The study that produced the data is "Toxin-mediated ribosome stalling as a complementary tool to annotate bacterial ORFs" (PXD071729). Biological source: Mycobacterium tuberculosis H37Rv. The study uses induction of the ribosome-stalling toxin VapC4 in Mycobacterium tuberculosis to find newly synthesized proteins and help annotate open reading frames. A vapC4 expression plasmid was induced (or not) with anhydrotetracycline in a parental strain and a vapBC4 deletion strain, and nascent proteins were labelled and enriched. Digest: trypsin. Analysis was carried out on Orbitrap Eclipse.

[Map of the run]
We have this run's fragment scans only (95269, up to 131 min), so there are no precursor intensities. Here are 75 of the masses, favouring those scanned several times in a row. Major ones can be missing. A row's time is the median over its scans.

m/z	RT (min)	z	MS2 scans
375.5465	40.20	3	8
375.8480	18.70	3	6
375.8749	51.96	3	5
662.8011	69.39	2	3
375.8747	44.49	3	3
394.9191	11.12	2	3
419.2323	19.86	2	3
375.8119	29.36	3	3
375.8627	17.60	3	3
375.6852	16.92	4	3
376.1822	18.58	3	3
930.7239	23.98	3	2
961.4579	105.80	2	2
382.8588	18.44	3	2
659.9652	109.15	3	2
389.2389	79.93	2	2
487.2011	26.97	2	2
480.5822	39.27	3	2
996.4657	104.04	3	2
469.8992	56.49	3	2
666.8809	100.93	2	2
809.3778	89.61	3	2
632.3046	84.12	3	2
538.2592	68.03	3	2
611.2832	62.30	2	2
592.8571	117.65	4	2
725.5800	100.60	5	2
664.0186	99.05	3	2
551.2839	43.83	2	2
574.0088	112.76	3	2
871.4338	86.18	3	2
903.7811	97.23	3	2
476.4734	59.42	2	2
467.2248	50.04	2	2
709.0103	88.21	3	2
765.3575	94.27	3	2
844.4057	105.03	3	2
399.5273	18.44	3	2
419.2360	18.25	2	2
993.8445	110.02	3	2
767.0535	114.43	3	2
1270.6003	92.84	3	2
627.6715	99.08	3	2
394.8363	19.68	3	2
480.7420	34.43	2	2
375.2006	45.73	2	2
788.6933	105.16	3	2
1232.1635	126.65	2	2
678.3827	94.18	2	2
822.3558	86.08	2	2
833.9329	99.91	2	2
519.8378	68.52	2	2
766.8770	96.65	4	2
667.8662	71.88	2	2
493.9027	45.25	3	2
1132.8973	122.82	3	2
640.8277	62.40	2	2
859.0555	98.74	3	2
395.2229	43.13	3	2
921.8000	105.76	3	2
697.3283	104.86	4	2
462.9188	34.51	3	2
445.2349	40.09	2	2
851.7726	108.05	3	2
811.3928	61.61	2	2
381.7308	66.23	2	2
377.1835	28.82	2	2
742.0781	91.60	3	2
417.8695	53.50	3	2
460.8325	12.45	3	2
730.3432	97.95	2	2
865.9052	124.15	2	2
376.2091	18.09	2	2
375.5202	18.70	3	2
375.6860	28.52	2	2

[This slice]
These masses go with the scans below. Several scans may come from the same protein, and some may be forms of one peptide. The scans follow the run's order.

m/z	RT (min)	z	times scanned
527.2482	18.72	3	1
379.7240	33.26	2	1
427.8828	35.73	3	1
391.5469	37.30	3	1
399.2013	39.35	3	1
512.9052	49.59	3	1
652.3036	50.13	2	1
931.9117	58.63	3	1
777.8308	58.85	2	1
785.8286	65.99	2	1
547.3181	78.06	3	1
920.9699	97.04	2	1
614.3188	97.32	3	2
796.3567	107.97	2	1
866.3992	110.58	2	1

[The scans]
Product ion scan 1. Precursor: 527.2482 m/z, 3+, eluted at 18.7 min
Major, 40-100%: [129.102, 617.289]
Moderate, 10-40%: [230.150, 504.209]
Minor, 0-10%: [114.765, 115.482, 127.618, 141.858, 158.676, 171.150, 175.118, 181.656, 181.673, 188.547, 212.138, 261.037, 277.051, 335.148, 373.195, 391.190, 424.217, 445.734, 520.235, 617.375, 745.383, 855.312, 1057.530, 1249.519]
Ions assigned: 175.118 = y1 +R | 391.190 = y3 +SE | 520.235 = y4 +E | 617.289 = y5 +P | 745.383 = y6 +K | 373.195 = y6^2+ | 129.102 = a2 | 230.150 = a3
Proposed peptide: VGTRC[Carbamidomethyl]C[Carbamidomethyl]TKPESER (probable)
Source protein: Albumin (ALB, P02769, Bos taurus), a common contaminant

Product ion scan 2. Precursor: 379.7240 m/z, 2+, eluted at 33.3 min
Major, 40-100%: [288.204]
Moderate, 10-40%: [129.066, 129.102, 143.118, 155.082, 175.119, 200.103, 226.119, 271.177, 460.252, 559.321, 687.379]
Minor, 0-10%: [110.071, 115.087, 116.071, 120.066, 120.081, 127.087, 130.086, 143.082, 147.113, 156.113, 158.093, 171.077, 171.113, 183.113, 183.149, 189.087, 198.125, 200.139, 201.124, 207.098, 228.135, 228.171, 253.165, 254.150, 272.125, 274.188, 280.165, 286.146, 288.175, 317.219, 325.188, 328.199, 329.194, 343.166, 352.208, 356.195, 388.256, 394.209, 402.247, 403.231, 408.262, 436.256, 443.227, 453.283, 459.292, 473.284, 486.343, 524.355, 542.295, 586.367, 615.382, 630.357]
Ions assigned: 120.066 = y1 +T | 207.098 = y2 +S | 228.171 = b2 +KV | 453.283 = b4 +PQ | 189.087 = y2-H2O | 436.256 = b4-NH3
Proposed peptide: KVPQVST (favoured)
Source protein: Albumin (ALB, P02769, Bos taurus), a common contaminant, if the peptide is right

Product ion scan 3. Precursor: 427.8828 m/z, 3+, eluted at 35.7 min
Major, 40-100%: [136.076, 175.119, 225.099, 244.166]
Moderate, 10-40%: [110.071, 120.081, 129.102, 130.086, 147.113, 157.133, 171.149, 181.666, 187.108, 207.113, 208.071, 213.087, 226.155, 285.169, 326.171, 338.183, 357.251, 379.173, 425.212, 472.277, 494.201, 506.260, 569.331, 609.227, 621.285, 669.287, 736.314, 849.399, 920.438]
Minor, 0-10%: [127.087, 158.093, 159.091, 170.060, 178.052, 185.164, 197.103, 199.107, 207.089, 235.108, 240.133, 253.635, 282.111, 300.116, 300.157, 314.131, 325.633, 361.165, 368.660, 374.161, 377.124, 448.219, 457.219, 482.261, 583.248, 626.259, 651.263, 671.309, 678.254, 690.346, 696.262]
Ions assigned: 175.119 = y1 +R | 506.260 = y4 +GHH | 253.635 = y4^2+ | 621.285 = y5 +D | 736.314 = y6 +D | 368.660 = y6^2+ | 849.399 = y7 +I | 920.438 = y8 +A | 158.093 = y1-NH3 | 171.149 = a2 | 300.157 = int AID | 110.071 = H immonium | 136.076 = Y immonium
Proposed peptide: VVYAIDDGHHR (secure)
Source protein: Toxin RelE (relE, O50461)

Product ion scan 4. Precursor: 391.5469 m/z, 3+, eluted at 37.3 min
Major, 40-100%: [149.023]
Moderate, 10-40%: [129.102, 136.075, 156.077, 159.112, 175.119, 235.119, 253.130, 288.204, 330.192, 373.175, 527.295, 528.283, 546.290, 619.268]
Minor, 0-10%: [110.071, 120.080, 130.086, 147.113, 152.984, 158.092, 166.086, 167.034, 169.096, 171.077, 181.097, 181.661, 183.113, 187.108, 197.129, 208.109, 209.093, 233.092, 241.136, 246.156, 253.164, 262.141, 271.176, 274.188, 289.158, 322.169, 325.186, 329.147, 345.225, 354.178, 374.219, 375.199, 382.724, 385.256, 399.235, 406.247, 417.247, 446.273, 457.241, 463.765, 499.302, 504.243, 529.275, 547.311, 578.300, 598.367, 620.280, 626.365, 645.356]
Ions assigned: 175.119 = y1 +R | 288.204 = y2 +I | 417.247 = y3 +E | 546.290 = y4 +E | 645.356 = y5 +V | 457.241 = b5 | 528.283 = b6 +A | 158.092 = y1-NH3 | 271.176 = y2-NH3 | 399.235 = y3-H2O | 183.113 = b2-NH3 | 120.080 = b3-H2O^2+
Proposed peptide: AKGEAAVEEIR (secure)
Source protein: Possible oxidoreductase (Rv2263, O53537)
Apparently also in the isolation window: IREAGVTTAVR (3+), giving 274.188 = y2 | 345.225 = y3 | 446.273 = y4 | 527.295 = b5 | 626.365 = b6

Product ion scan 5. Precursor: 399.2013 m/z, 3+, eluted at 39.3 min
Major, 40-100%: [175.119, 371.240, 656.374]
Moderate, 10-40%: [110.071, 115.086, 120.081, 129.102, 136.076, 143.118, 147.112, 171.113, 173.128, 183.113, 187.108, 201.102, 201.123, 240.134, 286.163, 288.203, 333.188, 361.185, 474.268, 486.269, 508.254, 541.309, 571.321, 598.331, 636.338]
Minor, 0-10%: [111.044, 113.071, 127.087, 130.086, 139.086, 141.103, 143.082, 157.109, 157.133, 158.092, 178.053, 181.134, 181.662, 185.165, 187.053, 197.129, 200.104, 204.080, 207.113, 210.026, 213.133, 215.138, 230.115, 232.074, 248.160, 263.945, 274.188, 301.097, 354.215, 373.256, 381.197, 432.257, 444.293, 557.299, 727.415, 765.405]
Ions assigned: 175.119 = y1 +R | 361.185 = y3 +GE | 508.254 = y4 +F | 636.338 = y5 +K | 232.074 = b2 +C[Carbamidomethyl]A | 157.109 = y1-H2O | 158.092 = y1-NH3 | 301.097 = b3-H2O | 204.080 = a2 | 120.081 = F immonium
Proposed peptide: C[Carbamidomethyl]ASIQKFGER (uncertain); else C[Carbamidomethyl]ASLQKFGER (uncertain)
Leucine and isoleucine cannot be told apart here.
Source protein: Albumin (ALB, P02769, Bos taurus), a common contaminant, if the peptide is right

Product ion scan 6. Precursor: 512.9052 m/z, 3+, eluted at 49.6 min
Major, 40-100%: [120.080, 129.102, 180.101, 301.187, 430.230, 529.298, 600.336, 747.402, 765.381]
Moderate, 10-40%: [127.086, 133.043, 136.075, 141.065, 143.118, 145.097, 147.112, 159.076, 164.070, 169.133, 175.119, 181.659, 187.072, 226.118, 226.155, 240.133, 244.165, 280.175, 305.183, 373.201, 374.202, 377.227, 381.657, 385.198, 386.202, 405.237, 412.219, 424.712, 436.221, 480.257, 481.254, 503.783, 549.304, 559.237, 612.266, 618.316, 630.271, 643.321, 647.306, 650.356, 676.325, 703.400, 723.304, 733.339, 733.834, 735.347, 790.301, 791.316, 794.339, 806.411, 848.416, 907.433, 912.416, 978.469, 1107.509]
Ions assigned: 147.112 = y1 +K | 244.165 = y2 +P | 301.187 = y3 +G | 430.230 = y4 +E | 529.298 = y5 +V | 600.336 = y6 +A | 747.402 = y7 +F | 374.202 = y7^2+ | 907.433 = y8 +C[Carbamidomethyl] | 978.469 = y9 +A | 1107.509 = y10 +E | 618.316 = y11^2+ +K | 733.339 = y13^2+ +DD | 187.072 = b2 +AD | 559.237 = b5 +DKE | 630.271 = b6 +A | 790.301 = b7 +C[Carbamidomethyl] | 129.102 = y1-H2O | 226.155 = y2-H2O | 412.219 = y4-H2O | 612.266 = b6-H2O | 159.076 = a2 | 120.080 = F immonium | 133.043 = C(cam) immonium | 733.834 = y13^2+ isotope
Proposed peptide: ADDKEAC[Carbamidomethyl]FAVEGPK (secure)
Source protein: Albumin (ALB, P02769, Bos taurus), a common contaminant

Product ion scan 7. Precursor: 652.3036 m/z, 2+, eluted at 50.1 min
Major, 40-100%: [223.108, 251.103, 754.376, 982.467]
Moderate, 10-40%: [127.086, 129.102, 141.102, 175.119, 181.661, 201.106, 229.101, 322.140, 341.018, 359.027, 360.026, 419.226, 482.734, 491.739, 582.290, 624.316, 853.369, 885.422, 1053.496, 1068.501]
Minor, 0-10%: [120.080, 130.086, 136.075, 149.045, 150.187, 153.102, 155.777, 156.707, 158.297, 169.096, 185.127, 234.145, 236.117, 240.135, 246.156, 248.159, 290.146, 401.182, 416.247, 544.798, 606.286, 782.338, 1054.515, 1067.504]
Ions assigned: 234.145 = y2 +SK | 419.226 = y4 +GQ | 582.290 = y5 +Y | 754.376 = y7 +TA | 885.422 = y8 +M | 982.467 = y9 +P | 491.739 = y9^2+ | 251.103 = b2 +SY | 322.140 = b3 +A | 129.102 = y1-H2O | 130.086 = y1-NH3 | 482.734 = y9-H2O^2+ | 401.182 = b4-H2O | 223.108 = a2 | 141.102 = int AP-CO | 169.096 = int AP | 201.106 = int PM-CO | 229.101 = int PM | 136.075 = Y immonium
Proposed peptide: SYAPMTAYGQSK (secure)
Source protein: Possible oxidoreductase (Rv2263, O53537)

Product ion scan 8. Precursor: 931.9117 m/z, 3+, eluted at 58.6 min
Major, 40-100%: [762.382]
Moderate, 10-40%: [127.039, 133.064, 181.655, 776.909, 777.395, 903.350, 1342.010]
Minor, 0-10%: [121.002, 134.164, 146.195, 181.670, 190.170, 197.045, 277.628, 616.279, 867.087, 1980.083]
Ions assigned: none
Proposed peptide: no peptide assigned

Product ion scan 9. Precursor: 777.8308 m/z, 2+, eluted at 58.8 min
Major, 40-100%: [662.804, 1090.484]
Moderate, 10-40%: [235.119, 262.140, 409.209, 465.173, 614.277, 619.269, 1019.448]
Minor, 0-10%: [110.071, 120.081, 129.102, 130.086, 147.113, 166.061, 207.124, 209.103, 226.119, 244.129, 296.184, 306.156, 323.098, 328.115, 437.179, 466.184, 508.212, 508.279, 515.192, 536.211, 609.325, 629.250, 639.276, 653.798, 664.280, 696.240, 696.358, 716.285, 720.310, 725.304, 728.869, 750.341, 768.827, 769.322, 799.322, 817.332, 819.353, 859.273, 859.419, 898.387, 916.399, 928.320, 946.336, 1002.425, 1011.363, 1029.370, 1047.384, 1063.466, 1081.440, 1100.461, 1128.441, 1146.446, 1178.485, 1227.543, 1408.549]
Ions assigned: 147.113 = y1 +K | 262.140 = y2 +D | 409.209 = y3 +F | 508.279 = y4 +V | 609.325 = y5 +T | 696.358 = y6 +S | 859.419 = y7 +Y | 1019.448 = y8 +C[Carbamidomethyl] | 1090.484 = y9 +A | 1227.543 = y10 +H | 614.277 = y10^2+ | 662.804 = y11^2+ +P | 720.310 = y12^2+ +D | 328.115 = b3 +DDP | 465.173 = b4 +H | 536.211 = b5 +A | 696.240 = b6 +C[Carbamidomethyl] | 946.336 = b8 +YS | 1047.384 = b9 +T | 1146.446 = b10 +V | 1408.549 = b12 +FD | 129.102 = y1-H2O | 130.086 = y1-NH3 | 244.129 = y2-H2O | 1002.425 = y8-NH3 | 653.798 = y11-H2O^2+ | 928.320 = b8-H2O | 1029.370 = b9-H2O | 515.192 = b9-H2O^2+ | 1128.441 = b10-H2O | 437.179 = a4 | 508.212 = a5 | 768.827 = prec-H2O^2+ | 769.322 = prec-NH3^2+ | 207.124 = int PH-CO | 209.103 = int HA | 235.119 = int PH | 306.156 = int PHA | 466.184 = int PHAC[Carbamidomethyl] | 629.250 = int PHAC[Carbamidomethyl]Y | 716.285 = int PHAC[Carbamidomethyl]YS | 110.071 = H immonium | 120.081 = F immonium
Proposed peptide: DDPHAC[Carbamidomethyl]YSTVFDK (secure)
Source protein: Albumin (ALB, P02769, Bos taurus), a common contaminant

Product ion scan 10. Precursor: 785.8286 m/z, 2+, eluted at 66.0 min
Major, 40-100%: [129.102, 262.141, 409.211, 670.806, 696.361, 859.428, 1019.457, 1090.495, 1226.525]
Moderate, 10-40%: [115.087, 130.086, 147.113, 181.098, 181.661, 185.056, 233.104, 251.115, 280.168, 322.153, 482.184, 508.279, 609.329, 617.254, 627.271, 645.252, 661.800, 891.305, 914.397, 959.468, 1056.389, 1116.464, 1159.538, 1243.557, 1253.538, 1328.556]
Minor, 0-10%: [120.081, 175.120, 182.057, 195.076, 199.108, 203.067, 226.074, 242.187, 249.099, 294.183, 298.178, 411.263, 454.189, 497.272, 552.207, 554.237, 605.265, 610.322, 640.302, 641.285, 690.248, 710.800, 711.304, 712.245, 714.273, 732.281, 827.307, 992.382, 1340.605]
Against scan 9, this peptide measures about 16.00 Da heavier. Recurring here: that scan's y2, y3, y4, y5, y6, y7, y8 and y9. Shifted by that mass, divided by the ion's charge: scan 9's b5 to 552.207, b6 to 712.245, y10 to 1243.557, y11^2+ to 670.806.
Ions assigned: 147.113 = y1 +K | 262.141 = y2 +D | 409.211 = y3 +F | 508.279 = y4 +V | 609.329 = y5 +T | 696.361 = y6 +S | 859.428 = y7 +Y | 1019.457 = y8 +C[Carbamidomethyl] | 1090.495 = y9 +A | 1243.557 = y10 +H[Oxidation] | 1340.605 = y11 +P | 670.806 = y11^2+ | 552.207 = b5 | 712.245 = b6 +C[Carbamidomethyl] | 129.102 = y1-H2O | 130.086 = y1-NH3 | 1226.525 = y10-NH3 | 661.800 = y11-H2O^2+ | 203.067 = a2 | 251.115 = int PH[Oxidation] | 322.153 = int PH[Oxidation]A | 482.184 = int PH[Oxidation]AC[Carbamidomethyl] | 645.252 = int PH[Oxidation]AC[Carbamidomethyl]Y | 732.281 = int PH[Oxidation]AC[Carbamidomethyl]YS | 120.081 = F immonium
Proposed peptide: DDPH[Oxidation]AC[Carbamidomethyl]YSTVFDK (favoured)
Source protein: Albumin (ALB, P02769, Bos taurus), a common contaminant, if the peptide is right

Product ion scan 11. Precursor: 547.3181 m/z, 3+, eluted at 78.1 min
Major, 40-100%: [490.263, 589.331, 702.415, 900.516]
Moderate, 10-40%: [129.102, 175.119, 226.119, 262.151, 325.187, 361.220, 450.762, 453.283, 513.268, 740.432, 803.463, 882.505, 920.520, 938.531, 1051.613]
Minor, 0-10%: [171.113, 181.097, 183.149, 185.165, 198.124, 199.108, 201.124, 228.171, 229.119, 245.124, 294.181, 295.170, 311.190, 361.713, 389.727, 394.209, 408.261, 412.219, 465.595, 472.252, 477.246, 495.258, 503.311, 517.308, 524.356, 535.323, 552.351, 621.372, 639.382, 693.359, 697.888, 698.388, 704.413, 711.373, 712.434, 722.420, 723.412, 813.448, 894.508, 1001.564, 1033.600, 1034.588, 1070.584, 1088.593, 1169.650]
Ions assigned: 175.119 = y1 +R | 262.151 = y2 +S | 361.220 = y3 +V | 490.263 = y4 +E | 589.331 = y5 +V | 295.170 = y5^2+ | 702.415 = y6 +L | 803.463 = y7 +T | 900.516 = y8 +P | 450.762 = y8^2+ | 1001.564 = y9 +T | 1088.593 = y10 +S | 228.171 = b2 +KV | 453.283 = b4 +PQ | 552.351 = b5 +V | 639.382 = b6 +S | 740.432 = b7 +T | 938.531 = b9 +PT | 1051.613 = b10 +L | 245.124 = y2-NH3 | 472.252 = y4-H2O | 882.505 = y8-H2O | 1070.584 = y10-H2O | 1169.650 = y11-H2O | 697.888 = y13-H2O^2+ | 535.323 = b5-NH3 | 621.372 = b6-H2O | 311.190 = b6-H2O^2+ | 722.420 = b7-H2O | 361.713 = b7-H2O^2+ | 920.520 = b9-H2O | 1033.600 = b10-H2O | 1034.588 = b10-NH3 | 517.308 = b10-H2O^2+ | 524.356 = a5 | 712.434 = a7 | 171.113 = int TP-CO | 181.097 = int TP-H2O | 198.124 = int PQ-CO | 199.108 = int TP | 201.124 = int VE-CO | 226.119 = int PQ | 229.119 = int VE | 325.187 = int VPQ | 412.219 = int PQVS | 513.268 = int PQVST | 698.388 = y13-H2O^2+ isotope
Proposed peptide: KVPQVSTPTLVEVSR (secure)
Source protein: Albumin (ALB, P02769, Bos taurus), a common contaminant

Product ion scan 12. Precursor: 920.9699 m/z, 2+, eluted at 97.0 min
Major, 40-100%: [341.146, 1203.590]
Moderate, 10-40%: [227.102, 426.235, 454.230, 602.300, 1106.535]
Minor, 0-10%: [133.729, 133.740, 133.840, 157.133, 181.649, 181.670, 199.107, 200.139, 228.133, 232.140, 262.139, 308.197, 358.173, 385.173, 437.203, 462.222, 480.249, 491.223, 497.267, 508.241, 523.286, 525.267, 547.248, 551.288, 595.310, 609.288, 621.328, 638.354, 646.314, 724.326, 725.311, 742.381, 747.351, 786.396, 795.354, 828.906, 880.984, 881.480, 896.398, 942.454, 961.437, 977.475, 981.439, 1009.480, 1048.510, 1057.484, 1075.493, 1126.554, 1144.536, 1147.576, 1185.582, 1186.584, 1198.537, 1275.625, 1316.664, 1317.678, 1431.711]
Ions assigned: 262.139 = y2 +DK | 462.222 = y4 +AE | 609.288 = y5 +F | 724.326 = y6 +D | 795.354 = y7 +A | 896.398 = y8 +T | 1009.480 = y9 +L | 1106.535 = y10 +P | 1203.590 = y11 +P | 602.300 = y11^2+ | 1316.664 = y12 +L | 828.906 = y15^2+ +PEN | 525.267 = b5 | 638.354 = b6 +L | 1185.582 = y11-H2O | 508.241 = b5-NH3 | 621.328 = b6-NH3 | 157.133 = a2 | 199.107 = int PE-CO | 200.139 = int NL-CO | 227.102 = int PE | 228.133 = int NL | 308.197 = int LPP | 341.146 = int PEN | 454.230 = int IPEN | 595.310 = int PPLTAD | 1186.584 = y11-H2O isotope | 1317.678 = y12 isotope
Proposed peptide: AIPENLPPLTADFAEDK (secure)
Source protein: Albumin (ALB, P02769, Bos taurus), a common contaminant

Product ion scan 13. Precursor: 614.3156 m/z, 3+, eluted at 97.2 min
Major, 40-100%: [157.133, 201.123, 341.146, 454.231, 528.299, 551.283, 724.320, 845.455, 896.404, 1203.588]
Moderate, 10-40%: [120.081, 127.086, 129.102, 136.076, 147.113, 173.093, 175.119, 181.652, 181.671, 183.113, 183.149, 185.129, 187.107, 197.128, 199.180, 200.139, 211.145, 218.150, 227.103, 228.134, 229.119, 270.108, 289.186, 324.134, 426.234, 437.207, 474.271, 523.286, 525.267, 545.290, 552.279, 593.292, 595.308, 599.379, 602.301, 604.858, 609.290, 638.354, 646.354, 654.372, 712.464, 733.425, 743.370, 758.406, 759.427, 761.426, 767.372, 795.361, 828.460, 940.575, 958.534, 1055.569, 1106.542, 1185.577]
The same neutral mass as scan 12, in a different charge state and at about the same time. The peaks in common include that scan's b6, y5, y6, y7, y8, y10, y11 and y11^2+.
Ions assigned: 147.113 = y1 +K | 609.290 = y5 | 724.320 = y6 +D | 795.361 = y7 +A | 896.404 = y8 +T | 1106.542 = y10 +PL | 1203.588 = y11 +P | 602.301 = y11^2+ | 185.129 = b2 +AI | 525.267 = b5 +PEN | 638.354 = b6 +L | 129.102 = y1-H2O | 1185.577 = y11-H2O | 593.292 = y11-H2O^2+ | 157.133 = a2 | 341.146 = int PEN | 454.231 = int IPEN | 551.283 = int PENLP | 595.308 = int PPLTAD | 120.081 = F immonium
Proposed peptide: AIPENLPPLTADFAEDK (secure)
Source protein: Albumin (ALB, P02769, Bos taurus), a common contaminant

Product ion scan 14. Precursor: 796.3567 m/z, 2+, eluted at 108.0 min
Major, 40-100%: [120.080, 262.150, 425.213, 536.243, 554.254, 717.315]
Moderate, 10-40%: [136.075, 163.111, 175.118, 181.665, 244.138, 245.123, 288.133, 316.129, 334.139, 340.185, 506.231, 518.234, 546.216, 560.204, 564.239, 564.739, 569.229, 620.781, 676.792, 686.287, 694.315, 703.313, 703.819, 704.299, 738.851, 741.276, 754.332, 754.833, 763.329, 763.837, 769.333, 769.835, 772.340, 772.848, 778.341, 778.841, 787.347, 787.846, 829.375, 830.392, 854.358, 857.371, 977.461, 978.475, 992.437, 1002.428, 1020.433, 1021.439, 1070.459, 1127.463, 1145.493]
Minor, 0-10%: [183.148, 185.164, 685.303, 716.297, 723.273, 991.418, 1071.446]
Ions assigned: none
Proposed peptide: unassigned

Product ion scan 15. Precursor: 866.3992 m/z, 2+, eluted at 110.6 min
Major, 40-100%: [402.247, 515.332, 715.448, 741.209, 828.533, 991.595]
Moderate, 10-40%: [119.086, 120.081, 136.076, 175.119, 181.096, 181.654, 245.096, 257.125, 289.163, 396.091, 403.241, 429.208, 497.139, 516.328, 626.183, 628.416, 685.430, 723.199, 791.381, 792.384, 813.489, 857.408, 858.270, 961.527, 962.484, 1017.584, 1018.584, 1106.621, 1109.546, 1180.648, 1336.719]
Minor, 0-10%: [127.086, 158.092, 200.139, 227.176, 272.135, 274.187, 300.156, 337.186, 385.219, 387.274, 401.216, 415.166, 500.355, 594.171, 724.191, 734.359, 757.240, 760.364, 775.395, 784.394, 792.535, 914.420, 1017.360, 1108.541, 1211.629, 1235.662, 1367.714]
Ions assigned: 175.119 = y1 +R | 289.163 = y2 +N | 402.247 = y3 +L | 515.332 = y4 +I | 628.416 = y5 +L | 715.448 = y6 +S | 828.533 = y7 +L | 991.595 = y8 +Y | 1106.621 = y9 +D | 1235.662 = y10 +E | 1336.719 = y11 +T | 245.096 = b2 +M[Oxidation]P | 396.091 = b3 +C[Trioxidation] | 497.139 = b4 +T | 626.183 = b5 +E | 741.209 = b6 +D | 1017.360 = b8 +YL | 158.092 = y1-NH3 | 272.135 = y2-NH3 | 385.219 = y3-NH3 | 181.096 = b2-CH4SO | 723.199 = b6-H2O | 227.176 = int LI | 594.171 = int PC[Trioxidation]TED | 757.240 = int PC[Trioxidation]TEDY | 136.076 = Y immonium
Proposed peptide: M[Oxidation]PC[Trioxidation]TEDYLSLILNR (probable)
Source protein: Albumin (ALB, P02769, Bos taurus), a common contaminant

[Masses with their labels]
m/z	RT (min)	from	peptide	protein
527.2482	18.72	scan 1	VGTRC[Carbamidomethyl]C[Carbamidomethyl]TKPESER	ALB of Bos taurus, a contaminant
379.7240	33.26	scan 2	KVPQVST (uncertain)	ALB of Bos taurus, a contaminant, if the peptide is right
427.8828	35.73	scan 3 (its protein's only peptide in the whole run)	VVYAIDDGHHR	relE (rests on one peptide)
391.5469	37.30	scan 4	AKGEAAVEEIR	Possible oxidoreductase (O53537)
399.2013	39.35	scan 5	C[Carbamidomethyl]ASIQKFGER (only a guess)	ALB of Bos taurus, a contaminant, if the peptide is right
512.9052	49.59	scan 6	ADDKEAC[Carbamidomethyl]FAVEGPK	ALB of Bos taurus, a contaminant
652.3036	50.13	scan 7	SYAPMTAYGQSK	Possible oxidoreductase (O53537)
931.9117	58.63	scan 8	not assigned	-
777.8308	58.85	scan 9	DDPHAC[Carbamidomethyl]YSTVFDK	ALB of Bos taurus, a contaminant
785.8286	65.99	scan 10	DDPH[Oxidation]AC[Carbamidomethyl]YSTVFDK (uncertain)	ALB of Bos taurus, a contaminant, if the peptide is right
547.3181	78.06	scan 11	KVPQVSTPTLVEVSR	ALB of Bos taurus, a contaminant
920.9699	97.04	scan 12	AIPENLPPLTADFAEDK	ALB of Bos taurus, a contaminant
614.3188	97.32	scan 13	AIPENLPPLTADFAEDK	ALB of Bos taurus, a contaminant
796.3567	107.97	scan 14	not assigned	-
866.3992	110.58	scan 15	M[Oxidation]PC[Trioxidation]TEDYLSLILNR	ALB of Bos taurus, a contaminant

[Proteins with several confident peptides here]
- Scans 1, 6, 9, 11, 12, 13 and 15: 6 peptides of Albumin (ALB, P02769, Bos taurus), a common contaminant. These scans cover residues 320-336, 387-399, 437-451, 456-482 and 584-597 of its 607 residues. Scans 2, 5 and 10 may belong here too.
- Scans 4 and 7: 2 peptides of Possible oxidoreductase (Rv2263, O53537). These scans cover residues 49-59 and 169-180 of its 317 residues.